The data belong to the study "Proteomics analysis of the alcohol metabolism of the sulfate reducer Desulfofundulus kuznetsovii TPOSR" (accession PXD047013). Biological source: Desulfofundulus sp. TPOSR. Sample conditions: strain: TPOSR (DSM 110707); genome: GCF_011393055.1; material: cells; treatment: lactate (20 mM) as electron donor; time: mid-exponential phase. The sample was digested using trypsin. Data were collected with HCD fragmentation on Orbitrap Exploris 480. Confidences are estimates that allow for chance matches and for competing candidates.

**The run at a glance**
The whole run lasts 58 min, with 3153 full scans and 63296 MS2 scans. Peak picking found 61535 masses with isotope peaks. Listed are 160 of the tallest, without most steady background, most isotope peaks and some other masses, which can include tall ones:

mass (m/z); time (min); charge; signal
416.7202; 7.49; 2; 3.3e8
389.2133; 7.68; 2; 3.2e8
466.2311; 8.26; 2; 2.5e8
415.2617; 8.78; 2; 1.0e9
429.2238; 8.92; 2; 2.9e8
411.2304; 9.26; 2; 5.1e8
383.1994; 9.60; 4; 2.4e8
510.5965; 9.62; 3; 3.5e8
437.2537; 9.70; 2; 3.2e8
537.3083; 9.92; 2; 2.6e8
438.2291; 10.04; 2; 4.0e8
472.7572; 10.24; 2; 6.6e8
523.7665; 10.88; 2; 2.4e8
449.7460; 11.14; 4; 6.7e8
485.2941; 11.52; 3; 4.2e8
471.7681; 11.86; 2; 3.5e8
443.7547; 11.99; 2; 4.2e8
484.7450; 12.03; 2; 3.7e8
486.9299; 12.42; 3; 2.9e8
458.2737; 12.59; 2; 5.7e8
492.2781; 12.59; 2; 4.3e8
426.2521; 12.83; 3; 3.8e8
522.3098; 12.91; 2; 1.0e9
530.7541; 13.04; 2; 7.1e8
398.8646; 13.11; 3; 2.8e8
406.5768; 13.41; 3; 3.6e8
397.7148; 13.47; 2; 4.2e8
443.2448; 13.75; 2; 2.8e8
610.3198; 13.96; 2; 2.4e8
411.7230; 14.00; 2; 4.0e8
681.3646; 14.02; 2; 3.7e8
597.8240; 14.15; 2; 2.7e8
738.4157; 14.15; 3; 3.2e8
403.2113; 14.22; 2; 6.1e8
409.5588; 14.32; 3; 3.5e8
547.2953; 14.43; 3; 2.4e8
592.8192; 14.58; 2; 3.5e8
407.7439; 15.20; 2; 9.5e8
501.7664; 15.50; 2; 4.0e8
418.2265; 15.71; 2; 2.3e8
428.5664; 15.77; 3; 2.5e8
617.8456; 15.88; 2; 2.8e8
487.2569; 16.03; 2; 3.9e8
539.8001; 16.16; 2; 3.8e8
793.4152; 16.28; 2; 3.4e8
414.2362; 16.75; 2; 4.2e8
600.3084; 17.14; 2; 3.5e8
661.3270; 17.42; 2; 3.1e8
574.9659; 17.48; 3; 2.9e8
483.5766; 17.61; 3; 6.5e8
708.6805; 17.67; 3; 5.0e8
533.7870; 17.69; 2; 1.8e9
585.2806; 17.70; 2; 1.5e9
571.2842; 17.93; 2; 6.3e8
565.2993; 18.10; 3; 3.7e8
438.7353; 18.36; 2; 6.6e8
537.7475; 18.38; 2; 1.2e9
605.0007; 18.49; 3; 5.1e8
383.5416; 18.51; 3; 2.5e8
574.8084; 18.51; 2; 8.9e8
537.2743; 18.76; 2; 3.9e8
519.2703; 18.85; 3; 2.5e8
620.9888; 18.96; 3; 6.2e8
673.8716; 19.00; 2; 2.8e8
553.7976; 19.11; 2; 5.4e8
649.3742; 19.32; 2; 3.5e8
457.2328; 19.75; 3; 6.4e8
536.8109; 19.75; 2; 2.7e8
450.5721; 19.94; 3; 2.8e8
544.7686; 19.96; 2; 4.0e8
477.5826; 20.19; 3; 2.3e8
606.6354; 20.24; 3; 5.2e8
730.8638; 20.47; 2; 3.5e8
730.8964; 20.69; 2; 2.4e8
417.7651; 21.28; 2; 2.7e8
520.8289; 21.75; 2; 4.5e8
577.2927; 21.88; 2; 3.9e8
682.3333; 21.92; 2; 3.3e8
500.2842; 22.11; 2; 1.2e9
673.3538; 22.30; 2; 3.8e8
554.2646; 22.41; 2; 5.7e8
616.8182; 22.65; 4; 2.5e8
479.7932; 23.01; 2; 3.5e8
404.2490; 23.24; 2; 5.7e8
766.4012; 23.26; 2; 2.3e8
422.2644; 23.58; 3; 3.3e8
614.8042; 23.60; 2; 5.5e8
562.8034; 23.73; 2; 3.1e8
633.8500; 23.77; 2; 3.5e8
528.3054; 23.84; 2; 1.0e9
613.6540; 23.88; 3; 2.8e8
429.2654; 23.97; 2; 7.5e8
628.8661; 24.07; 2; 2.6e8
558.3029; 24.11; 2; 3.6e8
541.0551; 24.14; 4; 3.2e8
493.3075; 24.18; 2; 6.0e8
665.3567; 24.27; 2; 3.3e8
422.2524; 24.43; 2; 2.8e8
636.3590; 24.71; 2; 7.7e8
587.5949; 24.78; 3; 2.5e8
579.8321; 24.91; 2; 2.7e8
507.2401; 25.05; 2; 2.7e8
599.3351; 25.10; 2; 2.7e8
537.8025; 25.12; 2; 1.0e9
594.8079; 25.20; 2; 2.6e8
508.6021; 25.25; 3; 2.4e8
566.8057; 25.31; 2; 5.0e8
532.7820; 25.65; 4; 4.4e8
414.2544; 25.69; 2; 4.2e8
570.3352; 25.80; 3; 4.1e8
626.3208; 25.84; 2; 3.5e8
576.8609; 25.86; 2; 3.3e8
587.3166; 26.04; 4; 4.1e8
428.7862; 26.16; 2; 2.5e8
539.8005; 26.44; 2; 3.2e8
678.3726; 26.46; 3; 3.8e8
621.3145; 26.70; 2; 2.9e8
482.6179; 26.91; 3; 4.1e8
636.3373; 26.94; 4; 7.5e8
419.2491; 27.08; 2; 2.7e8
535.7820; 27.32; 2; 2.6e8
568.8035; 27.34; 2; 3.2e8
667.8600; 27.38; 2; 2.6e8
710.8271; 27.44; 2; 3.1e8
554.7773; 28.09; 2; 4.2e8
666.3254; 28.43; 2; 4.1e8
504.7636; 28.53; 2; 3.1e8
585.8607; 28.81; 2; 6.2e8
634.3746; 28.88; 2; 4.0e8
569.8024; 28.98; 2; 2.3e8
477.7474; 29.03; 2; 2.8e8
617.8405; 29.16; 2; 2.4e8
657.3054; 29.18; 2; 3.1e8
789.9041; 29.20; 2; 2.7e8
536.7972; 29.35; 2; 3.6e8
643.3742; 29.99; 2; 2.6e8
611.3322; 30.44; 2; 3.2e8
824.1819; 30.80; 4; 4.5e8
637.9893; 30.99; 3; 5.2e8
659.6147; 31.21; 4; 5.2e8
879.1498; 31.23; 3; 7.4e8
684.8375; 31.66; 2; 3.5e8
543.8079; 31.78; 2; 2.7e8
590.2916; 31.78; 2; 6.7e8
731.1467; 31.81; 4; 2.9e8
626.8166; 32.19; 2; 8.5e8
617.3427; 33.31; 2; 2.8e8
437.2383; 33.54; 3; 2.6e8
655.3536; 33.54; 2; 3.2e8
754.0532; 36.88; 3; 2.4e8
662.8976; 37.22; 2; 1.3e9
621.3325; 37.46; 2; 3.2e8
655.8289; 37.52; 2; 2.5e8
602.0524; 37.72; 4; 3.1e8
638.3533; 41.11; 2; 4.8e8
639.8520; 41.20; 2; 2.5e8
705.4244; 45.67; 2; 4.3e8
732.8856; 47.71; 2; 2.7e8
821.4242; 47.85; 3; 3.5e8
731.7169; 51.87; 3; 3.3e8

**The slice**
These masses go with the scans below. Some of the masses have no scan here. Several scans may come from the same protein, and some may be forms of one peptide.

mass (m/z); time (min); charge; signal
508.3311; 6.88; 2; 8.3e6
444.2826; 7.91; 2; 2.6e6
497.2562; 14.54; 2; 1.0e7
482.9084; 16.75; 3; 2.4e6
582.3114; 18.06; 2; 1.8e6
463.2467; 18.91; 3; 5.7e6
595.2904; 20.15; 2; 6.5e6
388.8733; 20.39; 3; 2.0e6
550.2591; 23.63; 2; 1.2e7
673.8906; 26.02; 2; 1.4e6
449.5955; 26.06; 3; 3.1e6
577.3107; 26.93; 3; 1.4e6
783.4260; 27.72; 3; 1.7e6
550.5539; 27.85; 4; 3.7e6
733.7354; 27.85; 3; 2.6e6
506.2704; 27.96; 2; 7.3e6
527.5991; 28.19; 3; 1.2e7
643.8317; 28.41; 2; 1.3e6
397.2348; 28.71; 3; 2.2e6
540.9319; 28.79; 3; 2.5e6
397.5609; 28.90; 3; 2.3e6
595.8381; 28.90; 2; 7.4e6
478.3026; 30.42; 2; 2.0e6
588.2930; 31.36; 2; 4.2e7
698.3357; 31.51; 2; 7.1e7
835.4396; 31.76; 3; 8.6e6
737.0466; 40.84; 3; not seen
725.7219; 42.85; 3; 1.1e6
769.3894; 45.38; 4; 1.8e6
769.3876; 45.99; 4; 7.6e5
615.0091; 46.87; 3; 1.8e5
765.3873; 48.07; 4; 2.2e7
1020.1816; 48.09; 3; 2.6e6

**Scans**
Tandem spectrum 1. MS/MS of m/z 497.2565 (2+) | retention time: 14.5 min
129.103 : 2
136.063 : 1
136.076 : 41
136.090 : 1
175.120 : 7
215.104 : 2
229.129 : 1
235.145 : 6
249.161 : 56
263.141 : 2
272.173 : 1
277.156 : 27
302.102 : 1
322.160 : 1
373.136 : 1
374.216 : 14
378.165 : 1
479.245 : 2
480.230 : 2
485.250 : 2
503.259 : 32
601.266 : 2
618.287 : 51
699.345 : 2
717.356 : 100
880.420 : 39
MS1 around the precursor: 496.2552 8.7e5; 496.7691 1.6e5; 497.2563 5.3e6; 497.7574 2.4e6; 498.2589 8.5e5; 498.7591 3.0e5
Ion assignments: 175.120 is y(1)+ | 374.216 is y(4)+ | 503.259 is y(5)+ | 618.287 is y(6)+ | 717.356 is y(7)+ | 880.420 is y(8)+ | 277.156 is b(2)+ | 229.129 is y(2)-NH3+ | 485.250 is y(5)-H2O+ | 601.266 is y(6)-NH3+ | 699.345 is y(7)-H2O+ | 249.161 is a(2)+ | 215.104 is int(VD) | 235.145 is int(YV-CO) | 263.141 is int(YV) | 302.102 is int(DEG) | 373.136 is int(DEGA) | 378.165 is int(YVD) | 136.076 is Imm-Y
Sequence: IYVDEGAAR
Posterior probability: 80%
Runners-up: LYVDEGAAR (prob. 15%)

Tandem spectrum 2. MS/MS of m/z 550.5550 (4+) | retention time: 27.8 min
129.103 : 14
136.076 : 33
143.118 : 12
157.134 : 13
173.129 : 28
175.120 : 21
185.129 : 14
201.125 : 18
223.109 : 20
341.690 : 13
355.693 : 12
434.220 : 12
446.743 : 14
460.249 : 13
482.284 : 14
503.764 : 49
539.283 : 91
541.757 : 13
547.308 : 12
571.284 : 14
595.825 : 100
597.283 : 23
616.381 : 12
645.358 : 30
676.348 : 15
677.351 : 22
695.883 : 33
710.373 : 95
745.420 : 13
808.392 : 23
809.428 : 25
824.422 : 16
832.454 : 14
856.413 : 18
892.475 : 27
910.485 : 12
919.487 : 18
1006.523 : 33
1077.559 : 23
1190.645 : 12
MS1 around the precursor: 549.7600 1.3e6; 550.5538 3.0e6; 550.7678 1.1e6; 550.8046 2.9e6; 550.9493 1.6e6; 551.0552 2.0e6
Ion assignments: 175.120 is y(1)+ | 616.381 is y(5)+ | 745.420 is y(6)+ | 832.454 is y(7)+ | 919.487 is y(8)+ | 460.249 is y(8)++ | 1006.523 is y(9)+ | 503.764 is y(9)++ | 1077.559 is y(10)+ | 539.283 is y(10)++ | 1190.645 is y(11)+ | 595.825 is y(11)++ | 645.358 is y(12)++ | 695.883 is y(13)++ | 185.129 is b(2)+ | 597.283 is b(6)+ | 710.373 is b(7)+ | 910.485 is b(9)+ | 892.475 is b(9)-H2O+ | 446.743 is b(9)-H2O++ | 157.134 is a(2)+ | 173.129 is int(VT-CO) | 201.125 is int(VT)
Sequence: IAM[Oxidation]HAGIVTVLASSSEKDVVR
Posterior probability: 99%

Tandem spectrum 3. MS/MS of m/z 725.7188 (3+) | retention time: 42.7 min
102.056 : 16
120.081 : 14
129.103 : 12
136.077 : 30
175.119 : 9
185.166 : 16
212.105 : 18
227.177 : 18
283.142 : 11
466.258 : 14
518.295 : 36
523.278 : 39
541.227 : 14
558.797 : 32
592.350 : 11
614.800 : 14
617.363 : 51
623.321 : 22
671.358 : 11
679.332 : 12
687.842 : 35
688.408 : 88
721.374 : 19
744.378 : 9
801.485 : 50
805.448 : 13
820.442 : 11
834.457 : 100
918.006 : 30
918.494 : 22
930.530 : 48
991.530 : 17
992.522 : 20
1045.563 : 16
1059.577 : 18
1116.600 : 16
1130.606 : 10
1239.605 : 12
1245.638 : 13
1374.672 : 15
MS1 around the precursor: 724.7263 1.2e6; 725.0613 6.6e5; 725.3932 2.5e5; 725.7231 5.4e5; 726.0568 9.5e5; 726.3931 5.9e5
Ion assignments: 175.119 is y(1)+ | 518.295 is y(4)+ | 617.363 is y(5)+ | 688.408 is y(6)+ | 801.485 is y(7)+ | 930.530 is y(8)+ | 1059.577 is y(9)+ | 1130.606 is y(10)+ | 671.358 is y(12)++ | 721.374 is b(6)+ | 834.457 is b(7)+ | 466.258 is b(8)++ | 1045.563 is b(9)+ | 523.278 is b(9)++ | 1116.600 is b(10)+ | 558.797 is b(10)++ | 1245.638 is b(11)+ | 623.321 is b(11)++ | 1374.672 is b(12)+ | 687.842 is b(12)++ | 744.378 is b(13)++ | 614.800 is b(11)-NH3++ | 679.332 is b(12)-NH3++ | 820.442 is b(15)-H2O++ | 992.522 is b(18)-NH3++ | 212.105 is int(PN) | 283.142 is int(PNA) | 541.227 is int(PNAEE) | 102.056 is Imm-E | 120.081 is Imm-F
Sequence: PPLHEFLPNAEELAVEITR
Posterior probability: 90%

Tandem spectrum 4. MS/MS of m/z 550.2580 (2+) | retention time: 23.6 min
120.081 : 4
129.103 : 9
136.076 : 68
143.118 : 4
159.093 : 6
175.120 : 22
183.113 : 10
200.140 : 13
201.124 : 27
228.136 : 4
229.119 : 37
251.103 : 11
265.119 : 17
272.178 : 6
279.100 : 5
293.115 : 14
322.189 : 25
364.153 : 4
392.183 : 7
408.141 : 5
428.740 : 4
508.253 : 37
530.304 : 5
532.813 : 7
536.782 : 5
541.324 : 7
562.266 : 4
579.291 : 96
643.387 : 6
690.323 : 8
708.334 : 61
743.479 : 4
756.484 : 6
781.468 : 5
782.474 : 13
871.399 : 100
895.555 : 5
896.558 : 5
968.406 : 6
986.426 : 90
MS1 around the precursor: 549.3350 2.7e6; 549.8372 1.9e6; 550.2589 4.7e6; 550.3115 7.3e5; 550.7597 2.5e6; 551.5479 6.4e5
Ion assignments: 175.120 is y(1)+ | 322.189 is y(2)+ | 508.253 is y(4)+ | 579.291 is y(5)+ | 708.334 is y(6)+ | 871.399 is y(7)+ | 986.426 is y(8)+ | 229.119 is b(2)+ | 392.183 is b(3)+ | 562.266 is y(5)-NH3+ | 690.323 is y(6)-H2O+ | 968.406 is y(8)-H2O+ | 201.124 is a(2)+ | 251.103 is int(DY-CO) | 265.119 is int(YE-CO) | 279.100 is int(DY) | 293.115 is int(YE) | 364.153 is int(YEA) | 408.141 is int(DYE) | 120.081 is Imm-F | 136.076 is Imm-Y
Sequence: IDYEAGEFR
Posterior probability: 99%

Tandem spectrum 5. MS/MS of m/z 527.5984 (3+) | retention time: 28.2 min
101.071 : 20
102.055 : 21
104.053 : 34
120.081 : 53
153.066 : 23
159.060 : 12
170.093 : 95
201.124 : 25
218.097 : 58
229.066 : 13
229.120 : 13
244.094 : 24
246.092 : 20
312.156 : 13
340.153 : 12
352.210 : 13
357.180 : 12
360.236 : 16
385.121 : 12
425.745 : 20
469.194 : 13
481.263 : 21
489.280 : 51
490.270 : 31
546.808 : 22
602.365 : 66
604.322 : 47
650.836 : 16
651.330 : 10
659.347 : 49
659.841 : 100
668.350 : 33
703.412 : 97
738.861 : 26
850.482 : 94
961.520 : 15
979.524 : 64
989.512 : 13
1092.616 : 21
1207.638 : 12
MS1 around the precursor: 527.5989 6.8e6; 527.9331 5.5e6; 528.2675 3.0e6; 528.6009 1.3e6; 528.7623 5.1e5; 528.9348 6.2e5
Ion assignments: 360.236 is y(3)+ | 489.280 is y(4)+ | 602.365 is y(5)+ | 703.412 is y(6)+ | 352.210 is y(6)++ | 850.482 is y(7)+ | 425.745 is y(7)++ | 979.524 is y(8)+ | 490.270 is y(8)++ | 1092.616 is y(9)+ | 546.808 is y(9)++ | 1207.638 is y(10)+ | 604.322 is y(10)++ | 668.350 is y(11)++ | 246.092 is b(2)+ | 961.520 is y(8)-H2O+ | 481.263 is y(8)-H2O++ | 659.347 is y(11)-H2O++ | 659.841 is y(11)-NH3++ | 229.066 is b(2)-NH3+ | 218.097 is a(2)+ | 201.124 is int(DI-CO) | 229.120 is int(DI) | 244.094 is int(QD) | 357.180 is int(QDI) | 101.071 is Imm-Q | 102.055 is Imm-E | 104.053 is Imm-M | 120.081 is Imm-F
Sequence: NMQDIEFTIERGK
Posterior probability: 99%

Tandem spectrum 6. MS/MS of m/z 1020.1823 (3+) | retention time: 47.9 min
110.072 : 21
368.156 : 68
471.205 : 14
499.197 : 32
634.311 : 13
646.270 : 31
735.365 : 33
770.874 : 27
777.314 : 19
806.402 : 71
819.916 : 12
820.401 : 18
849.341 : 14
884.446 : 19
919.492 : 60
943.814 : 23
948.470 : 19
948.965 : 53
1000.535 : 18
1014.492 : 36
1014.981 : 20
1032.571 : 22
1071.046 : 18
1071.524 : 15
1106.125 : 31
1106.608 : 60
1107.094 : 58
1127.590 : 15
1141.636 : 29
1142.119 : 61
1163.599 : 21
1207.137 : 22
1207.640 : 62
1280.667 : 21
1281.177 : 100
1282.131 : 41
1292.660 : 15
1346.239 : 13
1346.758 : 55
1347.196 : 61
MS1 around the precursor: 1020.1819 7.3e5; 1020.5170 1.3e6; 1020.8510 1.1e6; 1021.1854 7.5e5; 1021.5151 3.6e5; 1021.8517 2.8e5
Ion assignments: -
Sequence: no reliable match

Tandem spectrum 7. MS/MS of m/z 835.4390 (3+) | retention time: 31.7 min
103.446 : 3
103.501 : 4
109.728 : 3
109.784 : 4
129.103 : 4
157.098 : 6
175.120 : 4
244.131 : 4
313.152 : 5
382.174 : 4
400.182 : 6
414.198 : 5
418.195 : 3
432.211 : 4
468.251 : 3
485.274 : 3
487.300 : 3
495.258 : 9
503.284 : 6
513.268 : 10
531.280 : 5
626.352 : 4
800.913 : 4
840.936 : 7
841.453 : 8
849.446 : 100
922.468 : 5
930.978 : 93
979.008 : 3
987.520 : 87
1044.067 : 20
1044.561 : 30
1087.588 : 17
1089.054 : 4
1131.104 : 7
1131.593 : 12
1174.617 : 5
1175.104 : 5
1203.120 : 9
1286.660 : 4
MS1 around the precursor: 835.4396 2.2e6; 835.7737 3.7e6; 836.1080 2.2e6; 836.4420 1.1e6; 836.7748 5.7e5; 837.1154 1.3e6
Ion assignments: 175.120 is y(1)+ | 487.300 is y(4)+ | 1286.660 is y(11)+ | 800.913 is y(14)++ | 849.446 is y(15)++ | 930.978 is y(16)++ | 987.520 is y(17)++ | 1044.067 is y(18)++ | 1087.588 is y(19)++ | 1131.104 is y(20)++ | 1174.617 is y(21)++ | 1203.120 is y(22)++ | 157.098 is b(2)+ | 244.131 is b(3)+ | 418.195 is b(5)+ | 531.280 is b(6)+ | 840.936 is y(15)-NH3++ | 922.468 is y(16)-NH3++ | 979.008 is y(17)-NH3++ | 313.152 is b(4)-H2O+ | 400.182 is b(5)-H2O+ | 513.268 is b(6)-H2O+ | 626.352 is b(7)-H2O+ | 129.103 is a(2)+ | 503.284 is a(6)+ | 1044.561 is y(18)++ isotope
Sequence: VGSSSIIYPTGRPNLSQMEQLAR
Posterior probability: 99%

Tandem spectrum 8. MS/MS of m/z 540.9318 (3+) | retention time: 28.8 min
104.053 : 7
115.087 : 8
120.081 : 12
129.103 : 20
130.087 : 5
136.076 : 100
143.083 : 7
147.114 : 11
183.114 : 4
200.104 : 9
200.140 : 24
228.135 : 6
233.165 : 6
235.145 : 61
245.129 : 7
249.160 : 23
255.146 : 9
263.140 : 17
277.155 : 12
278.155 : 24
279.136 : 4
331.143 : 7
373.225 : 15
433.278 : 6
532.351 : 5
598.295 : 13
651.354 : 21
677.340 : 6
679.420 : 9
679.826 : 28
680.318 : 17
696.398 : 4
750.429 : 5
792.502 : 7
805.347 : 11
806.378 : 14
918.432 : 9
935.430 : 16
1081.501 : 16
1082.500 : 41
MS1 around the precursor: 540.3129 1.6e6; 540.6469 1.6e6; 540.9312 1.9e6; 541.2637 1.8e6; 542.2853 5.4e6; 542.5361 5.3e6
Ion assignments: 147.114 is y(1)+ | 278.155 is y(2)+ | 677.340 is y(6)+ | 806.378 is y(7)+ | 935.430 is y(8)+ | 1082.500 is y(9)+ | 598.295 is y(10)++ | 679.826 is y(11)++ | 263.140 is b(2)+ | 129.103 is y(1)-H2O+ | 130.087 is y(1)-NH3+ | 245.129 is b(2)-H2O+ | 235.145 is a(2)+ | 249.160 is int(YL-CO) | 277.155 is int(YL) | 104.053 is Imm-M | 120.081 is Imm-F | 136.076 is Imm-Y
Sequence: YVYLFEEGRADMK
Posterior probability: 99%
Probable second peptide in the scan: NLAAEGGTILFVGTKK/3 at m/z 540.31, with 228.135 is b(2)+ | 433.278 is y(4)+ | 532.351 is y(5)+ | 679.420 is y(6)+ | 792.502 is y(7)+

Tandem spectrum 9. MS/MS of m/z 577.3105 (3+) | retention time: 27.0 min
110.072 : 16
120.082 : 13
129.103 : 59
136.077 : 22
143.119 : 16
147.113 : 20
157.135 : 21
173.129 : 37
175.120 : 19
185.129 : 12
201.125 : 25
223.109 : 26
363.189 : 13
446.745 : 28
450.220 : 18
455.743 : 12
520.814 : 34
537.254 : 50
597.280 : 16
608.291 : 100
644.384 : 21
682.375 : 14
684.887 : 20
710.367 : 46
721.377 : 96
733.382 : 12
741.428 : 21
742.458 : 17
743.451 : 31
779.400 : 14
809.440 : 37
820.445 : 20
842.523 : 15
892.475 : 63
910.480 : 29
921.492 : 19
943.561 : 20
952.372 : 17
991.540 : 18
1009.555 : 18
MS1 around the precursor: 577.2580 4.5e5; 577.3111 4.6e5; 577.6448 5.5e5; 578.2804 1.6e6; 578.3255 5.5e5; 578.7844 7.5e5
Relative to scan 2, this peptide measures about 469.28 Da lighter. The peaks in common include scan 2's b(2)+, b(6)+, b(7)+ and b(9)+. Shifted by that mass: scan 2's y(9)+ to 537.254 (y(5)+ here), y(10)+ to 608.291 (y(6)+ here), y(11)+ to 721.377 (y(7)+ here).
Ion assignments: 147.113 is y(1)+ | 363.189 is y(3)+ | 450.220 is y(4)+ | 537.254 is y(5)+ | 608.291 is y(6)+ | 721.377 is y(7)+ | 820.445 is y(8)+ | 921.492 is y(9)+ | 185.129 is b(2)+ | 597.280 is b(6)+ | 710.367 is b(7)+ | 809.440 is b(8)+ | 910.480 is b(9)+ | 455.743 is b(9)++ | 1009.555 is b(10)+ | 129.103 is y(1)-H2O+ | 892.475 is b(9)-H2O+ | 446.745 is b(9)-H2O++ | 991.540 is b(10)-H2O+ | 157.135 is a(2)+ | 682.375 is a(7)+ | 173.129 is int(VT-CO) | 201.125 is int(VT) | 110.072 is Imm-H
Sequence: IAM[Oxidation]HAGIVTVLASSSEK
Posterior probability: 99%

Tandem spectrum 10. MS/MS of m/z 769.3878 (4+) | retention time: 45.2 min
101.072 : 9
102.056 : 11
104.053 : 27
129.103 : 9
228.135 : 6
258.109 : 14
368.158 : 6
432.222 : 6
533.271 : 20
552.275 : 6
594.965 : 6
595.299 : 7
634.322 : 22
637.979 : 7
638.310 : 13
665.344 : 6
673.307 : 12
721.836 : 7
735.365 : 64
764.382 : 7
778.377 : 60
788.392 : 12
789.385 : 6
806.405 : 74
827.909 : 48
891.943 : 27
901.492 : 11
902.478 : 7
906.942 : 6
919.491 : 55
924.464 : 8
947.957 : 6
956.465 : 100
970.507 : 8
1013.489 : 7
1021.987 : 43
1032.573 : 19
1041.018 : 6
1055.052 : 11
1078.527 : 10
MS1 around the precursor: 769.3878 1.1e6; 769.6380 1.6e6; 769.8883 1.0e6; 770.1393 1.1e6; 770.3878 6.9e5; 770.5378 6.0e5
Ion assignments: -
Sequence: none found

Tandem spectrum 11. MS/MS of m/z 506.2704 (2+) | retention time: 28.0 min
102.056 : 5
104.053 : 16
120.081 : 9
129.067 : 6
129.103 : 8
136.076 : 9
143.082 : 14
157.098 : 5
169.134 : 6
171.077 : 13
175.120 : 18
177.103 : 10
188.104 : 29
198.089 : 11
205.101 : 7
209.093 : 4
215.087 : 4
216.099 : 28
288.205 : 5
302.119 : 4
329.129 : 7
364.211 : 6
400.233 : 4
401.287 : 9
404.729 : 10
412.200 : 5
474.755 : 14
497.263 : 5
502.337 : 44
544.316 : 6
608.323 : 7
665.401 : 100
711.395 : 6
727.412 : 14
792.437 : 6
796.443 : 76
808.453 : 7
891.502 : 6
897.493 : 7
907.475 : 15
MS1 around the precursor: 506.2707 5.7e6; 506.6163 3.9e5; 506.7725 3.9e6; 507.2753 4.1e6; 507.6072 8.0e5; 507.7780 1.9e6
Ion assignments: 175.120 is y(1)+ | 288.205 is y(2)+ | 401.287 is y(3)+ | 502.337 is y(4)+ | 665.401 is y(5)+ | 796.443 is y(6)+ | 897.493 is y(7)+ | 216.099 is b(2)+ | 198.089 is b(2)-H2O+ | 329.129 is b(3)-H2O+ | 188.104 is a(2)+ | 497.263 is parent-H2O++ | 104.053 is Imm-M | 136.076 is Imm-Y
Sequence: NTMYTLLR
Posterior probability: 99%

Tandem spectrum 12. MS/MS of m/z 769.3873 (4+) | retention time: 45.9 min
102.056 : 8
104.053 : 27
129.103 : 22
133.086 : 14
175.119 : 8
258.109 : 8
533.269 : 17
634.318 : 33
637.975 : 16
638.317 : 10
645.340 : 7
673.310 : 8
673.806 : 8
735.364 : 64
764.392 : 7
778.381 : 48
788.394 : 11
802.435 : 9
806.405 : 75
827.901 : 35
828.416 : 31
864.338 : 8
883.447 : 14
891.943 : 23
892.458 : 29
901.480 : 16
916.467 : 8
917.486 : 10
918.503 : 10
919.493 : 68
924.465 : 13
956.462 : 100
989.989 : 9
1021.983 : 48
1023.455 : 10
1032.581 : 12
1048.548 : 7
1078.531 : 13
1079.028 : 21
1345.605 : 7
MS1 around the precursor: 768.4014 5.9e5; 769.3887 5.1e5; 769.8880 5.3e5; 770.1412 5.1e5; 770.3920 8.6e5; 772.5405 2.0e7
Ion assignments: -
Sequence: none found

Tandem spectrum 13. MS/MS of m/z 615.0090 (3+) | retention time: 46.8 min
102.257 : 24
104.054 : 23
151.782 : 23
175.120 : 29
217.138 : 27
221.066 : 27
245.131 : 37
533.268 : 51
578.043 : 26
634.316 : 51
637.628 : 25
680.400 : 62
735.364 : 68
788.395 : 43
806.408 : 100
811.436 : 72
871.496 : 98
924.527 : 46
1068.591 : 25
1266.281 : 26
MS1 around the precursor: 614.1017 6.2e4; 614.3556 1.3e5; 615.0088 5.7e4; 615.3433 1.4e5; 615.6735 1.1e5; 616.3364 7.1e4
Ion assignments: -
Sequence: unidentified

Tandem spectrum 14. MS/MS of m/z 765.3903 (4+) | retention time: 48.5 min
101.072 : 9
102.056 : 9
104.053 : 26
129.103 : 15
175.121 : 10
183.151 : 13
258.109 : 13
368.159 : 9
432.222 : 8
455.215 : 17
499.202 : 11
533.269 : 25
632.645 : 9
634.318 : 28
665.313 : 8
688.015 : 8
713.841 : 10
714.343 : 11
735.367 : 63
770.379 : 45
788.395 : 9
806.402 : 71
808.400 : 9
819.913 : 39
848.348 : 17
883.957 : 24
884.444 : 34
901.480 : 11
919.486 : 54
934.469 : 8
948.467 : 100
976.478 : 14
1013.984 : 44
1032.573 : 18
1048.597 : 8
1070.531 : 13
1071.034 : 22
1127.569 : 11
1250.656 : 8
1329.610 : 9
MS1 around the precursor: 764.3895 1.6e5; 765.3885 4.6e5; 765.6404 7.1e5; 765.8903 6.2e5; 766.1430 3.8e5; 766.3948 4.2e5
Ion assignments: -
Sequence: not identified

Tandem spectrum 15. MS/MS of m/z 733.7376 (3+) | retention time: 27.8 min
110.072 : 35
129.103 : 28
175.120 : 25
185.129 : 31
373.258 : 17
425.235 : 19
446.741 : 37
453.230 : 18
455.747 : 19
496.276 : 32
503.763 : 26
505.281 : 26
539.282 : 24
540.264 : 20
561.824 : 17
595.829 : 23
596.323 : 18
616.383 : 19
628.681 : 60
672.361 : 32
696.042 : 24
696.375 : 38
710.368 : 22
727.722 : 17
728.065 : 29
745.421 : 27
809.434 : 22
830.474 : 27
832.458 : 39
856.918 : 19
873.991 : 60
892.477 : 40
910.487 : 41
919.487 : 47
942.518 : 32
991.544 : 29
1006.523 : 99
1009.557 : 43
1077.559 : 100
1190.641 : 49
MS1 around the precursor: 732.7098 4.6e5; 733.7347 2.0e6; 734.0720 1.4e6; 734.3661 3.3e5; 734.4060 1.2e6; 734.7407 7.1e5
Same neutral mass as scan 2, at another charge and at about the same time. Shared peaks include that scan's y(7)+, y(8)+, y(9)+, y(9)++, y(10)+, y(10)++, y(11)+ and y(11)++.
Ion assignments: 175.120 is y(1)+ | 373.258 is y(3)+ | 616.383 is y(5)+ | 745.421 is y(6)+ | 832.458 is y(7)+ | 919.487 is y(8)+ | 1006.523 is y(9)+ | 503.763 is y(9)++ | 1077.559 is y(10)+ | 539.282 is y(10)++ | 1190.641 is y(11)+ | 595.829 is y(11)++ | 830.474 is y(16)++ | 672.361 is y(19)+++ | 696.042 is y(20)+++ | 185.129 is b(2)+ | 540.264 is b(5)+ | 710.368 is b(7)+ | 809.434 is b(8)+ | 910.487 is b(9)+ | 455.747 is b(9)++ | 1009.557 is b(10)+ | 505.281 is b(10)++ | 561.824 is b(11)++ | 892.477 is b(9)-H2O+ | 446.741 is b(9)-H2O++ | 991.544 is b(10)-H2O+ | 496.276 is b(10)-H2O++ | 728.065 is parent-NH3+++ | 110.072 is Imm-H | 696.375 is y(20)+++ isotope
Sequence: IAM[Oxidation]HAGIVTVLASSSEKDVVR
Posterior probability: 98%

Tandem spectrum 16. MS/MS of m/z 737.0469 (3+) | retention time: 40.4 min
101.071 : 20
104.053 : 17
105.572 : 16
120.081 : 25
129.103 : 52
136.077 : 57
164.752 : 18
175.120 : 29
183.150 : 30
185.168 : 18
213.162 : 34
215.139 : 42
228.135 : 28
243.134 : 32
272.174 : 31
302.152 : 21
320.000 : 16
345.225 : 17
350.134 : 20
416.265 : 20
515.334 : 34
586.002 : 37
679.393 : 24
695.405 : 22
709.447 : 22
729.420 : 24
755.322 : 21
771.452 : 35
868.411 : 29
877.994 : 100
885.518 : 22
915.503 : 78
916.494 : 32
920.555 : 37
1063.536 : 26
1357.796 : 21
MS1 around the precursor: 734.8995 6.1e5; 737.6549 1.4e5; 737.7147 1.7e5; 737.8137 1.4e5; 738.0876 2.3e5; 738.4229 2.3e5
Ion assignments: 175.120 is y(1)+ | 345.225 is y(3)+ | 416.265 is y(4)+ | 515.334 is y(5)+ | 729.420 is y(7)+ | 915.503 is y(9)+ | 243.134 is b(2)+ | 755.322 is b(6)+ | 868.411 is b(7)+ | 215.139 is a(2)+ | 228.135 is int(VAG) | 350.134 is int(YGE) | 101.071 is Imm-Q | 136.077 is Imm-Y
Sequence: ELYGEYLLNAQGEDVVAGIR
Posterior probability: 45%
Runners-up: ELYGEYLINAQGEDVVAGIR (prob. 45%)

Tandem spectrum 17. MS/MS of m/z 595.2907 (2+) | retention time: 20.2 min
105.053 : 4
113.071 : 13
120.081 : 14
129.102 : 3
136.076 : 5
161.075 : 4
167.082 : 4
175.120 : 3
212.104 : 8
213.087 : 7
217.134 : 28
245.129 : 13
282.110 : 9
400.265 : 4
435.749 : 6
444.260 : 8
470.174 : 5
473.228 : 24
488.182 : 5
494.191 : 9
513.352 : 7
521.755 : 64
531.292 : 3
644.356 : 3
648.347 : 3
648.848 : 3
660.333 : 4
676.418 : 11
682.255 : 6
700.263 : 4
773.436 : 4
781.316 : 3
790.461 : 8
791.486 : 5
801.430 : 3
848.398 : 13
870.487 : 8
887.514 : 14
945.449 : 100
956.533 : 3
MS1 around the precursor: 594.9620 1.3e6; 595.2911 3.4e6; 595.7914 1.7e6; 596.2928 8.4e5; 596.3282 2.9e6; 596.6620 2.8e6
Ion assignments: 175.120 is y(1)+ | 531.292 is y(4)+ | 660.333 is y(5)+ | 848.398 is y(7)+ | 945.449 is y(8)+ | 473.228 is y(8)++ | 521.755 is y(9)++ | 245.129 is b(2)+ | 217.134 is a(2)+ | 120.081 is Imm-F
Sequence: FPPGMEEQVR
Posterior probability: 99%

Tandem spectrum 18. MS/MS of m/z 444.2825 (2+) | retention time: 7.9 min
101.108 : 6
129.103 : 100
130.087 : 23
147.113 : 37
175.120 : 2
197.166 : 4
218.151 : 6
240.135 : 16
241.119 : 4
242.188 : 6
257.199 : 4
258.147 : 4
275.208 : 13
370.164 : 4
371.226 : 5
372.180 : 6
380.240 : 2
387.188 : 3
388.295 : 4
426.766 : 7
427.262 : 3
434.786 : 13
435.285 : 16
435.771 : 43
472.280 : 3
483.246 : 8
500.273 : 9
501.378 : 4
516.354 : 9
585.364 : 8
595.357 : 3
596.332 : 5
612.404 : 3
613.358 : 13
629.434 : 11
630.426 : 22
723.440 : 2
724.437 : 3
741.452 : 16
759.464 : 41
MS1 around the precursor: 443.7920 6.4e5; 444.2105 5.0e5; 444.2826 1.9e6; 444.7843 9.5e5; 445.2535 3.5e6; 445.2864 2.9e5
Ion assignments: 147.113 is y(1)+ | 275.208 is y(2)+ | 388.295 is y(3)+ | 501.378 is y(4)+ | 630.426 is y(5)+ | 759.464 is y(6)+ | 258.147 is b(2)+ | 387.188 is b(3)+ | 500.273 is b(4)+ | 613.358 is b(5)+ | 741.452 is b(6)+ | 371.226 is b(6)++ | 129.103 is y(1)-H2O+ | 130.087 is y(1)-NH3+ | 257.199 is y(2)-H2O+ | 612.404 is y(5)-H2O+ | 240.135 is b(2)-H2O+ | 241.119 is b(2)-NH3+ | 370.164 is b(3)-NH3+ | 483.246 is b(4)-NH3+ | 596.332 is b(5)-NH3+ | 723.440 is b(6)-H2O+ | 101.108 is a(1)+ | 472.280 is a(4)+ | 585.364 is a(5)+ | 435.771 is parent-NH3++ | 242.188 is int(LK) | 372.180 is int(EEL)
Sequence: KEELLKK
Posterior probability: 99%

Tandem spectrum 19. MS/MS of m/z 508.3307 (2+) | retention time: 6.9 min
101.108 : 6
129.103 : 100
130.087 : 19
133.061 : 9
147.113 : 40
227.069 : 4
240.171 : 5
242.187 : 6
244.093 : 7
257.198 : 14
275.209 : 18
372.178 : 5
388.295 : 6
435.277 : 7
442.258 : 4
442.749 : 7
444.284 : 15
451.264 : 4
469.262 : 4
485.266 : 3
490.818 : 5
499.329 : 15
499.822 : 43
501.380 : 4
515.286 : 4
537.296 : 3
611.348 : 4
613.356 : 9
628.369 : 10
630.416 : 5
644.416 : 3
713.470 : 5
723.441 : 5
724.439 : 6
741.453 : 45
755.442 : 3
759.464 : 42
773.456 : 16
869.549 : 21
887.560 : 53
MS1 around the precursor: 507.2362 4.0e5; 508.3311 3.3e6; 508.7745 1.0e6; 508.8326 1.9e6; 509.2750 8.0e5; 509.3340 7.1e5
Compared with scan 18, the neutral mass is about 128.10 Da heavier. The peaks in common include that scan's y(1)+, y(2)+, y(3)+, y(4)+, y(5)+ and y(6)+. Moved by the same mass, divided by the ion's charge: scan 18's b(3)+ to 515.286 (b(4)+ here), b(4)+ to 628.369 (b(5)+ here), b(5)+ to 741.453 (b(6)+ here), b(6)+ to 869.549 (b(7)+ here), b(6)++ to 435.277 (b(7)++ here).
Ion assignments: 147.113 is y(1)+ | 275.209 is y(2)+ | 388.295 is y(3)+ | 501.380 is y(4)+ | 630.416 is y(5)+ | 759.464 is y(6)+ | 887.560 is y(7)+ | 444.284 is y(7)++ | 257.198 is b(2)+ | 515.286 is b(4)+ | 628.369 is b(5)+ | 741.453 is b(6)+ | 869.549 is b(7)+ | 435.277 is b(7)++ | 129.103 is y(1)-H2O+ | 130.087 is y(1)-NH3+ | 240.171 is b(2)-NH3+ | 611.348 is b(5)-NH3+ | 723.441 is b(6)-H2O+ | 101.108 is a(1)+ | 499.329 is parent-H2O++ | 499.822 is parent-NH3++ | 242.187 is int(LK) | 372.178 is int(EEL)
Sequence: KKEELLKK
Posterior probability: 99%

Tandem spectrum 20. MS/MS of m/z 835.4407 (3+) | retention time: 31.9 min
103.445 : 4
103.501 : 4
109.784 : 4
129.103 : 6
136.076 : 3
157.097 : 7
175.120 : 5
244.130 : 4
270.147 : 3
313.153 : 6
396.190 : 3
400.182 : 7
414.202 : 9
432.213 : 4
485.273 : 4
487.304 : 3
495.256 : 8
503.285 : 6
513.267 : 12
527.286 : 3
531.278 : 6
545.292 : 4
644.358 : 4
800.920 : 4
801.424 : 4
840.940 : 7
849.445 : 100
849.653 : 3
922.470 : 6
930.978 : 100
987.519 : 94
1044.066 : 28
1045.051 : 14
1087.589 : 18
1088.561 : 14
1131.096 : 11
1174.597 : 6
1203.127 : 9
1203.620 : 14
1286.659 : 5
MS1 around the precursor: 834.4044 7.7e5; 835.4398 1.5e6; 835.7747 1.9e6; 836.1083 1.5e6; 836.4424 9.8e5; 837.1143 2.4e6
Same precursor as scan 7 and at about the same time. Shared peaks include scan 7's y(15)++, y(16)++, y(17)++, y(18)++, y(19)++, y(20)++, y(21)++ and y(22)++.
Ion assignments: 175.120 is y(1)+ | 487.304 is y(4)+ | 1286.659 is y(11)+ | 800.920 is y(14)++ | 849.445 is y(15)++ | 930.978 is y(16)++ | 987.519 is y(17)++ | 1044.066 is y(18)++ | 1087.589 is y(19)++ | 1131.096 is y(20)++ | 1174.597 is y(21)++ | 1203.127 is y(22)++ | 157.097 is b(2)+ | 244.130 is b(3)+ | 531.278 is b(6)+ | 644.358 is b(7)+ | 840.940 is y(15)-NH3++ | 922.470 is y(16)-NH3++ | 313.153 is b(4)-H2O+ | 400.182 is b(5)-H2O+ | 513.267 is b(6)-H2O+ | 129.103 is a(2)+ | 503.285 is a(6)+ | 136.076 is Imm-Y | 801.424 is y(14)++ isotope | 1203.620 is y(22)++ isotope
Sequence: VGSSSIIYPTGRPNLSQMEQLAR
Posterior probability: 99%

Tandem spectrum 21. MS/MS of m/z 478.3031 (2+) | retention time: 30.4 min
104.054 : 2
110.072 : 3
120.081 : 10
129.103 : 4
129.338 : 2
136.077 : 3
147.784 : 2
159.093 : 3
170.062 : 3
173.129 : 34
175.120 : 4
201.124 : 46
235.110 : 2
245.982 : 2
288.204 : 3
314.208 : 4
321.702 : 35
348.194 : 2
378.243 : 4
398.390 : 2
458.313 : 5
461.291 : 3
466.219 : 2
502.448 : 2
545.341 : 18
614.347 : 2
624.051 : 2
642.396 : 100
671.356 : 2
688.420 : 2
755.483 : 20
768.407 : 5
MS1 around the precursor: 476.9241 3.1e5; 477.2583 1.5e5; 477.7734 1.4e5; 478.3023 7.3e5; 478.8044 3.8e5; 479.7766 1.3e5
Ion assignments: 175.120 is y(1)+ | 288.204 is y(2)+ | 458.313 is y(4)+ | 545.341 is y(5)+ | 642.396 is y(6)+ | 321.702 is y(6)++ | 755.483 is y(7)+ | 378.243 is y(7)++ | 201.124 is b(2)+ | 314.208 is b(3)+ | 173.129 is a(2)+
Sequence: SLLPSGIIR
Posterior probability: 99%

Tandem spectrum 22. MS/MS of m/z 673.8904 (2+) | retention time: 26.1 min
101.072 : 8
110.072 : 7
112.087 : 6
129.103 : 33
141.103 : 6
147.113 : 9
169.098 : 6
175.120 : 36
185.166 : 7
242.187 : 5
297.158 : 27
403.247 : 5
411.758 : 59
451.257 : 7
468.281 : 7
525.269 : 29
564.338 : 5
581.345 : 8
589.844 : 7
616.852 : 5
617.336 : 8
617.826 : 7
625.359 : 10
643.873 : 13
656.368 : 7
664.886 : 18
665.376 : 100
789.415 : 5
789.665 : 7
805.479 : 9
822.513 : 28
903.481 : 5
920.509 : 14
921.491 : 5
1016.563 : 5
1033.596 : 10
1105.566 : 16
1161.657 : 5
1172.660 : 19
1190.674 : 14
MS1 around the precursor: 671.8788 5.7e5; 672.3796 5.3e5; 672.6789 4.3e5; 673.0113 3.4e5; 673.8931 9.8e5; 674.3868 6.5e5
Ion assignments: 175.120 is y(1)+ | 468.281 is y(3)+ | 822.513 is y(6)+ | 411.758 is y(6)++ | 589.844 is y(9)++ | 625.359 is y(10)++ | 169.098 is b(2)+ | 297.158 is b(3)+ | 525.269 is b(5)+ | 1016.563 is b(9)+ | 1172.660 is b(10)+ | 451.257 is y(3)-NH3+ | 564.338 is y(4)-NH3+ | 805.479 is y(6)-NH3+ | 403.247 is y(6)-NH3++ | 920.509 is y(7)-NH3+ | 1033.596 is y(8)-NH3+ | 1161.657 is y(9)-NH3+ | 616.852 is y(10)-NH3++ | 141.103 is a(2)+ | 664.886 is parent-H2O++ | 665.376 is parent-NH3++ | 101.072 is Imm-Q | 110.072 is Imm-H | 112.087 is Imm-R-NH3
Sequence: PAQLDQLLHRR
Posterior probability: 99%

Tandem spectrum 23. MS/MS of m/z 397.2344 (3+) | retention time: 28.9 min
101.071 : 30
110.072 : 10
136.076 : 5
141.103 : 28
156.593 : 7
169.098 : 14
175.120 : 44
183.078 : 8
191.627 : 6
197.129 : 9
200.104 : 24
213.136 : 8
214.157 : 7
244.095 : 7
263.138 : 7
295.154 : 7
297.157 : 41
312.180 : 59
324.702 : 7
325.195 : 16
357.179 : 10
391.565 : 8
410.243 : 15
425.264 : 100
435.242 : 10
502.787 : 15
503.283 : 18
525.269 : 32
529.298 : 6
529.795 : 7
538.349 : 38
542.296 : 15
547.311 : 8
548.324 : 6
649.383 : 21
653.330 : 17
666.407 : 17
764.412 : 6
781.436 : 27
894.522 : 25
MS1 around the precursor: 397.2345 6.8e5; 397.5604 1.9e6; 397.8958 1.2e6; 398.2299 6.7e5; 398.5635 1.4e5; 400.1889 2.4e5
Ion assignments: 175.120 is y(1)+ | 312.180 is y(2)+ | 156.593 is y(2)++ | 425.264 is y(3)+ | 213.136 is y(3)++ | 538.349 is y(4)+ | 666.407 is y(5)+ | 169.098 is b(2)+ | 297.157 is b(3)+ | 410.243 is b(4)+ | 295.154 is y(2)-NH3+ | 649.383 is y(5)-NH3+ | 325.195 is y(5)-NH3++ | 502.787 is y(8)-NH3++ | 141.103 is a(2)+ | 200.104 is int(AQ) | 101.071 is Imm-Q | 110.072 is Imm-H
Sequence: PAQLNQLLHR
Posterior probability: 99%

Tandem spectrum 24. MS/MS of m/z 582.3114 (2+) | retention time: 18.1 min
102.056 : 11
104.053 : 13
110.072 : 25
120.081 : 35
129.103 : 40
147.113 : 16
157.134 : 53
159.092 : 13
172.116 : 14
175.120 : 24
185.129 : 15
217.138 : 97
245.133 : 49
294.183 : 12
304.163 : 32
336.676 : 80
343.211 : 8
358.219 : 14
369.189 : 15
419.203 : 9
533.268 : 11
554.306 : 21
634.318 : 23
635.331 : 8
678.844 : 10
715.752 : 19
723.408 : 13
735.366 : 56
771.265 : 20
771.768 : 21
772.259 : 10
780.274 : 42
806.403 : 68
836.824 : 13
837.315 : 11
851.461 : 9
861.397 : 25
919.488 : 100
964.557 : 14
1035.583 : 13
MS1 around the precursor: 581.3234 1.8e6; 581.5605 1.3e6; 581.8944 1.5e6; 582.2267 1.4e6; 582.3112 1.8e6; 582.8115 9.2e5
Ion assignments: 175.120 is y(1)+ | 304.163 is y(2)+ | 533.268 is y(4)+ | 634.318 is y(5)+ | 735.366 is y(6)+ | 806.403 is y(7)+ | 919.488 is y(8)+ | 245.133 is b(2)+ | 358.219 is b(3)+ | 217.138 is a(2)+ | 157.134 is int(LA-CO) | 185.129 is int(LA) | 102.056 is Imm-E | 104.053 is Imm-M
Sequence: MILATTTQER
Posterior probability: 99%

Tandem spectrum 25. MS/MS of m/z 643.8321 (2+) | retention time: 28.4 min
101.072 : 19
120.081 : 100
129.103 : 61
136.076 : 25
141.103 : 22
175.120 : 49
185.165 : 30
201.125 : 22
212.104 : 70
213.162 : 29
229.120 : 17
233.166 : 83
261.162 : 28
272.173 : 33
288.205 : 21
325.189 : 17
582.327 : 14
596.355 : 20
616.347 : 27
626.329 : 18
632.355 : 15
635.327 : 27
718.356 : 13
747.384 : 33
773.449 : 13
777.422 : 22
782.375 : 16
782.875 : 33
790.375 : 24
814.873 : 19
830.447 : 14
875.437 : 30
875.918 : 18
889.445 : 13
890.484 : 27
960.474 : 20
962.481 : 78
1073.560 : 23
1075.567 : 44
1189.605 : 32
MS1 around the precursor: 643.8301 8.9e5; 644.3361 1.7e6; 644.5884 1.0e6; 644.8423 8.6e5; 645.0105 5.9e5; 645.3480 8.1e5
Ion assignments: 175.120 is y(1)+ | 616.347 is y(5)+ | 747.384 is y(6)+ | 875.437 is y(7)+ | 962.481 is y(8)+ | 1075.567 is y(9)+ | 1189.605 is y(10)+ | 212.104 is b(2)+ | 325.189 is b(3)+ | 635.327 is parent-NH3++ | 101.072 is Imm-Q
Sequence: PNLSQMEQLAR
Posterior probability: 99%

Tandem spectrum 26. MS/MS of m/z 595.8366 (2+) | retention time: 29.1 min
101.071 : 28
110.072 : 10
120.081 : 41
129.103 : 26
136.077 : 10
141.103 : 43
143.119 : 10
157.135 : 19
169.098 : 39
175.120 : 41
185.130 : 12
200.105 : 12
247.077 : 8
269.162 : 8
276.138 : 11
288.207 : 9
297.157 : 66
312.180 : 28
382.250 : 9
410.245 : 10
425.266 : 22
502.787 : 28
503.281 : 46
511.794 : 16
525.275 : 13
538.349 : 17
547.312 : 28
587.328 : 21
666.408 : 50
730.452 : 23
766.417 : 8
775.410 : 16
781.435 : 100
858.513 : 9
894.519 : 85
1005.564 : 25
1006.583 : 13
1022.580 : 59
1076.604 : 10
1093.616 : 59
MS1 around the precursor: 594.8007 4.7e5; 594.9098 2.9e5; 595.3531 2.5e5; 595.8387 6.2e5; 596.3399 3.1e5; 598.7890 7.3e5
Relative to scan 22, this peptide measures about 156.11 Da lighter. The peaks in common include that scan's b(2)+, b(3)+, b(5)+ and y(1)+. Moved by the same mass, divided by the ion's charge: that scan's y(3)+ to 312.180 (y(2)+ here), y(6)+ to 666.408 (y(5)+ here), y(9)++ to 511.794 (y(8)++ here), y(10)++ to 547.312 (y(9)++ here).
Ion assignments: 175.120 is y(1)+ | 312.180 is y(2)+ | 425.266 is y(3)+ | 538.349 is y(4)+ | 666.408 is y(5)+ | 781.435 is y(6)+ | 894.519 is y(7)+ | 1022.580 is y(8)+ | 511.794 is y(8)++ | 1093.616 is y(9)+ | 547.312 is y(9)++ | 169.098 is b(2)+ | 297.157 is b(3)+ | 410.245 is b(4)+ | 525.275 is b(5)+ | 766.417 is b(7)+ | 502.787 is y(8)-H2O++ | 503.281 is y(8)-NH3++ | 141.103 is a(2)+ | 269.162 is a(3)+ | 382.250 is a(4)+ | 587.328 is parent-NH3++ | 200.105 is int(AQ) | 101.071 is Imm-Q | 110.072 is Imm-H
Sequence: PAQLDQLLHR
Posterior probability: 99%

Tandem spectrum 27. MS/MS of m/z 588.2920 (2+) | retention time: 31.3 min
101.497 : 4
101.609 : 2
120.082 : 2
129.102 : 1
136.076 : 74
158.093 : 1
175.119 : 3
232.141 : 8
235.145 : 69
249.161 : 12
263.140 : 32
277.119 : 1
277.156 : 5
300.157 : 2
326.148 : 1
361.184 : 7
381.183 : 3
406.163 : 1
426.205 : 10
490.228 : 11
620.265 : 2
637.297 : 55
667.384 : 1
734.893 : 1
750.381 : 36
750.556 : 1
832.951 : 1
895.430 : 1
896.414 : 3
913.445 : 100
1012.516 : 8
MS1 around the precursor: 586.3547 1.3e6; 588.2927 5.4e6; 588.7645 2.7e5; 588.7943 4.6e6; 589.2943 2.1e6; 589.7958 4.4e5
Compared with scan 8, this peptide measures about 445.20 Da lighter. Shared peaks include that scan's b(2)+. Shifted by that mass: that scan's y(6)+ to 232.141 (y(2)+ here), y(7)+ to 361.184 (y(3)+ here), y(8)+ to 490.228 (y(4)+ here), y(9)+ to 637.297 (y(5)+ here).
Ion assignments: 175.119 is y(1)+ | 232.141 is y(2)+ | 361.184 is y(3)+ | 490.228 is y(4)+ | 637.297 is y(5)+ | 750.381 is y(6)+ | 913.445 is y(7)+ | 1012.516 is y(8)+ | 263.140 is b(2)+ | 426.205 is b(3)+ | 158.093 is y(1)-NH3+ | 620.265 is y(5)-NH3+ | 895.430 is y(7)-H2O+ | 896.414 is y(7)-NH3+ | 235.145 is a(2)+ | 249.161 is int(YL-CO) | 277.119 is int(FE) | 277.156 is int(YL) | 406.163 is int(FEE) | 120.082 is Imm-F | 136.076 is Imm-Y
Sequence: YVYLFEEGR
Posterior probability: 99%

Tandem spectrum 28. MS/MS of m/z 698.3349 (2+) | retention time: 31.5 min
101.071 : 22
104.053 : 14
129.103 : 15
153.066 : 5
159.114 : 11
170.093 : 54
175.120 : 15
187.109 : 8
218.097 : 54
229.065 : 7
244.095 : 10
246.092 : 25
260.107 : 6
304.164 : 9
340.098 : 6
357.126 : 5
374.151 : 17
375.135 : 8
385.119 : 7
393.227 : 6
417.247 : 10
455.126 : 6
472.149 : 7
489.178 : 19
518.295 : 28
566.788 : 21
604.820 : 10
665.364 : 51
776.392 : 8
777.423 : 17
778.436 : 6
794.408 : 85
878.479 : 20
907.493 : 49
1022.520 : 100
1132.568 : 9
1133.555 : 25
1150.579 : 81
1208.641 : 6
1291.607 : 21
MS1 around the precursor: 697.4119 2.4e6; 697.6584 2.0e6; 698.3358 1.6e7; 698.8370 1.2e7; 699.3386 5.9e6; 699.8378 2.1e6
Against scan 5, this peptide measures about 185.12 Da lighter. Shared peaks include that scan's b(2)+. Moved by the same mass: scan 5's y(3)+ to 175.120 (y(1)+ here), y(4)+ to 304.164 (y(2)+ here), y(5)+ to 417.247 (y(3)+ here), y(6)+ to 518.295 (y(4)+ here), y(7)+ to 665.364 (y(5)+ here).
Ion assignments: 175.120 is y(1)+ | 304.164 is y(2)+ | 417.247 is y(3)+ | 518.295 is y(4)+ | 665.364 is y(5)+ | 794.408 is y(6)+ | 907.493 is y(7)+ | 1022.520 is y(8)+ | 1150.579 is y(9)+ | 246.092 is b(2)+ | 374.151 is b(3)+ | 489.178 is b(4)+ | 776.392 is y(6)-H2O+ | 1132.568 is y(9)-H2O+ | 1133.555 is y(9)-NH3+ | 566.788 is y(9)-H2O++ | 229.065 is b(2)-NH3+ | 357.126 is b(3)-NH3+ | 472.149 is b(4)-NH3+ | 218.097 is a(2)+ | 244.095 is int(QD) | 260.107 is int(MQ) | 375.135 is int(MQD) | 101.071 is Imm-Q | 104.053 is Imm-M
Sequence: NMQDIEFTIER
Posterior probability: 99%

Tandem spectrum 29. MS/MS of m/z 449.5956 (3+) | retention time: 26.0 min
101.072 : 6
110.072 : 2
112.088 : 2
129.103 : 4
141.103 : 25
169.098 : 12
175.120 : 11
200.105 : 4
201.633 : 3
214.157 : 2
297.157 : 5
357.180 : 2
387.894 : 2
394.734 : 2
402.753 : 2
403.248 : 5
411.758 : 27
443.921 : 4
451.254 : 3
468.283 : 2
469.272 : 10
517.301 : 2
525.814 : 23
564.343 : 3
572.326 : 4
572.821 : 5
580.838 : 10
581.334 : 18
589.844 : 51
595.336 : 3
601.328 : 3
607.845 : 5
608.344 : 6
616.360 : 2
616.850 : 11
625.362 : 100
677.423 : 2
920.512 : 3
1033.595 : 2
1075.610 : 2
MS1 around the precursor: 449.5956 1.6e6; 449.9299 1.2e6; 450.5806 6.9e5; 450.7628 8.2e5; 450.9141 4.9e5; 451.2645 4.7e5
The same neutral mass as scan 22, in a different charge state and at about the same time. The peaks in common include scan 22's b(2)+, b(3)+, y(1)+, y(3)+, y(6)++, y(9)++ and y(10)++.
Ion assignments: 175.120 is y(1)+ | 468.283 is y(3)+ | 411.758 is y(6)++ | 469.272 is y(7)++ | 525.814 is y(8)++ | 589.844 is y(9)++ | 625.362 is y(10)++ | 169.098 is b(2)+ | 297.157 is b(3)+ | 451.254 is y(3)-NH3+ | 564.343 is y(4)-NH3+ | 677.423 is y(5)-NH3+ | 403.248 is y(6)-NH3++ | 920.512 is y(7)-NH3+ | 1033.595 is y(8)-NH3+ | 517.301 is y(8)-NH3++ | 580.838 is y(9)-H2O++ | 581.334 is y(9)-NH3++ | 616.360 is y(10)-H2O++ | 616.850 is y(10)-NH3++ | 141.103 is a(2)+ | 443.921 is parent-NH3+++ | 200.105 is int(AQ) | 357.180 is int(QLD) | 101.072 is Imm-Q | 110.072 is Imm-H | 112.088 is Imm-R-NH3
Sequence: PAQLDQLLHRR
Posterior probability: 99%

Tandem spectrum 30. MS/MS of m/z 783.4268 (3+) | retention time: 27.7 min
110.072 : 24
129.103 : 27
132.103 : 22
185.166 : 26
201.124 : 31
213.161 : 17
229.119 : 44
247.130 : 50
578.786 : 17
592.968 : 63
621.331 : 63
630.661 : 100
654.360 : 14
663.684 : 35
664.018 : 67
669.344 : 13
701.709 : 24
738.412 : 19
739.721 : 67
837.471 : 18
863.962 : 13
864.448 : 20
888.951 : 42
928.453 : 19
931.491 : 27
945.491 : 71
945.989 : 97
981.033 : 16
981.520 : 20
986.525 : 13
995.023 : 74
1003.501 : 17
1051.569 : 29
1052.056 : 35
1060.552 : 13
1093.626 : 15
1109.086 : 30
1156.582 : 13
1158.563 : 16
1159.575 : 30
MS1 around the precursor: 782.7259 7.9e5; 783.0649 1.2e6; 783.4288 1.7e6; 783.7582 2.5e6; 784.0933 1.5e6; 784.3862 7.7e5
Ion assignments: 132.103 is y(1)+ | 247.130 is y(2)+ | 1093.626 is y(9)+ | 213.161 is b(2)+ | 928.453 is b(8)+ | 1156.582 is b(10)+ | 578.786 is b(10)++ | 888.951 is b(15)++ | 945.491 is b(16)++ | 995.023 is b(17)++ | 1051.569 is b(18)++ | 1109.086 is b(19)++ | 229.119 is y(2)-H2O+ | 986.525 is b(17)-NH3++ | 185.166 is a(2)+ | 110.072 is Imm-H | 945.989 is b(16)++ isotope
Sequence: VLGHKDYDEVVHRNNLVLDI
Posterior probability: 90%

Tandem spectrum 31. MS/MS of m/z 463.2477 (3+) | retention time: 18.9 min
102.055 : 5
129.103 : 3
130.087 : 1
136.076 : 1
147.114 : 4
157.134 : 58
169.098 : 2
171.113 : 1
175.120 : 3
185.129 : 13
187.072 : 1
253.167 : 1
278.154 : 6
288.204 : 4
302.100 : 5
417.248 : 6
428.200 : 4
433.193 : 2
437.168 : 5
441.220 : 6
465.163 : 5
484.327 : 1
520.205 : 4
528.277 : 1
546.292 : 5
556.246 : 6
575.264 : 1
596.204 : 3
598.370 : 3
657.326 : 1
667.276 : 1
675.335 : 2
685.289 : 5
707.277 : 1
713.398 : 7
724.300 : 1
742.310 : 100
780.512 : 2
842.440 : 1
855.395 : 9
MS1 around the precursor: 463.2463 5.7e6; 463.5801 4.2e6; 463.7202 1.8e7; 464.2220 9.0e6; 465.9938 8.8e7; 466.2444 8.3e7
Ion assignments: 175.120 is y(1)+ | 288.204 is y(2)+ | 417.248 is y(3)+ | 546.292 is y(4)+ | 675.335 is y(5)+ | 484.327 is b(4)+ | 598.370 is b(6)+ | 713.398 is b(7)+ | 842.440 is b(8)+ | 528.277 is y(4)-H2O+ | 657.326 is y(5)-H2O+ | 253.167 is b(2)-NH3+ | 102.055 is Imm-E
Sequence: LRLTGGDEEELR
Posterior probability: 90%

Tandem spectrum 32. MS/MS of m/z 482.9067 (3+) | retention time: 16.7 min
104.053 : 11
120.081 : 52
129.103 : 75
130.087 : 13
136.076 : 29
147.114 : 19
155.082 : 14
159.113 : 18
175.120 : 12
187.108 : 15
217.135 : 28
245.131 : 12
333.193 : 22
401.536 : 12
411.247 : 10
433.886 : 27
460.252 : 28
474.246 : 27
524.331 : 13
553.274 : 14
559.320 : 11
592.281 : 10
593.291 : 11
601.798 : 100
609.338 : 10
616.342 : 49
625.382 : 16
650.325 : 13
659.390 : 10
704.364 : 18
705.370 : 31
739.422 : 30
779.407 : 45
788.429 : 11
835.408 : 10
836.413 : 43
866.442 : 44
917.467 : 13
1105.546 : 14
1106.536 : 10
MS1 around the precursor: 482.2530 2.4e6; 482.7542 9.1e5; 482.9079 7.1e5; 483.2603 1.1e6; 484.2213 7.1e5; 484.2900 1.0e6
Against scan 17, this peptide measures about 257.13 Da heavier. The peaks in common include that scan's b(2)+. Shifted by that mass, divided by the ion's charge: scan 17's y(4)+ to 788.429 (y(6)+ here), y(5)+ to 917.467 (y(7)+ here), y(7)+ to 1105.546 (y(9)+ here), y(8)++ to 601.798 (y(10)++ here), y(9)++ to 650.325 (y(11)++ here).
Ion assignments: 147.114 is y(1)+ | 659.390 is y(5)+ | 788.429 is y(6)+ | 917.467 is y(7)+ | 1105.546 is y(9)+ | 553.274 is y(9)++ | 601.798 is y(10)++ | 401.536 is y(10)+++ | 650.325 is y(11)++ | 433.886 is y(11)+++ | 245.131 is b(2)+ | 129.103 is y(1)-H2O+ | 130.087 is y(1)-NH3+ | 593.291 is y(10)-NH3++ | 217.135 is a(2)+ | 104.053 is Imm-M | 120.081 is Imm-F
Sequence: FPPGMEEQVREK
Posterior probability: 99%
Probable second peptide in the scan: VSYGVGVER/2 at m/z 483.26, with 175.120 is y(1)+ | 187.108 is b(2)+ | 460.252 is y(4)+ | 559.320 is y(5)+ | 616.342 is y(6)+ | 779.407 is y(7)+ | 866.442 is y(8)+

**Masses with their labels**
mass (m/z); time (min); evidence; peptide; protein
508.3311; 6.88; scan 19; KKEELLKK; Pyruvate, phosphate dikinase (A0A1M6A5N3)
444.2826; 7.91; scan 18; KEELLKK; Pyruvate, phosphate dikinase (A0A1M6A5N3)
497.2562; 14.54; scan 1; IYVDEGAAR (I or L uncertain); proB
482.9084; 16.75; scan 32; FPPGMEEQVREK; Pyruvate, phosphate dikinase (A0A1M6A5N3)
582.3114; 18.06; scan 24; MILATTTQER; Pyruvate, phosphate dikinase (A0A1M6A5N3)
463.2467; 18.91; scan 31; LRLTGGDEEELR; Pyruvate, phosphate dikinase (A0A1M6A5N3)
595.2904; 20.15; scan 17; FPPGMEEQVR; Pyruvate, phosphate dikinase (A0A1M6A5N3)
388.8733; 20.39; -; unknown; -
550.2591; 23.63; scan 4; IDYEAGEFR; Pyruvate, phosphate dikinase (A0A1M6A5N3)
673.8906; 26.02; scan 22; PAQLDQLLHRR; Pyruvate, phosphate dikinase (A0A1M6A5N3)
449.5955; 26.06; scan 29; PAQLDQLLHRR; Pyruvate, phosphate dikinase (A0A1M6A5N3)
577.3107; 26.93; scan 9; IAM[Oxidation]HAGIVTVLASSSEK; proB
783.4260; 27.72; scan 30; VLGHKDYDEVVHRNNLVLDI; proB
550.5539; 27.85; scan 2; IAM[Oxidation]HAGIVTVLASSSEKDVVR; proB
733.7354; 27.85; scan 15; IAM[Oxidation]HAGIVTVLASSSEKDVVR; proB
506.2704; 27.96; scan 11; NTMYTLLR; proB
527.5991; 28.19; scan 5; NMQDIEFTIERGK; a variant or close relative of Pyruvate, phosphate dikinase (A0A1M6A5N3)
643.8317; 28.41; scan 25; PNLSQMEQLAR; proB
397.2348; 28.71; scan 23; PAQLNQLLHR; a variant or close relative of Pyruvate, phosphate dikinase (A0A1M6A5N3)
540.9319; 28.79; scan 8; YVYLFEEGRADMK; Pyruvate, phosphate dikinase (A0A1M6A5N3)
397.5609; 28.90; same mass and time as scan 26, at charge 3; PAQLDQLLHR; Pyruvate, phosphate dikinase (A0A1M6A5N3)
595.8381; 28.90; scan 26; PAQLDQLLHR; Pyruvate, phosphate dikinase (A0A1M6A5N3)
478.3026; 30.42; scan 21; SLLPSGIIR; proB
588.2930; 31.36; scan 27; YVYLFEEGR; Pyruvate, phosphate dikinase (A0A1M6A5N3)
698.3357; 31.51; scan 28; NMQDIEFTIER; Pyruvate, phosphate dikinase (A0A1M6A5N3)
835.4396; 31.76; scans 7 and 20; VGSSSIIYPTGRPNLSQMEQLAR; proB
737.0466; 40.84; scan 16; ELYGEYLLNAQGEDVVAGIR (I or L uncertain); Pyruvate, phosphate dikinase (A0A1M6A5N3)
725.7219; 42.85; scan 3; PPLHEFLPNAEELAVEITR; Pyruvate, phosphate dikinase (A0A1M6A5N3)
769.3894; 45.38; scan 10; unknown; -
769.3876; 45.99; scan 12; unknown; -
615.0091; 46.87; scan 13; unknown; -
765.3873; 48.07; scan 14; unknown; -
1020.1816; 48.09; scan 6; unknown; -

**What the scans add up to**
- Scans 1, 2, 7, 9, 11, 15, 20, 21, 25 and 30: 8 peptides of Glutamate 5-kinase (proB, A0A1M6FHX1, Desulfofundulus thermosubterraneus). These scans cover residues 17-39, 125-132, 229-249, 284-292, 300-308 and 355-374 of its 374 residues.
- Scans 3, 4, 5, 8, 16, 17, 18, 19, 22, 23, 24, 26, 27, 28, 29, 31 and 32: 16 peptides of Pyruvate, phosphate dikinase (SAMN02745219_00017, A0A1M6A5N3, Desulfofundulus thermosubterraneus) or of its close relatives.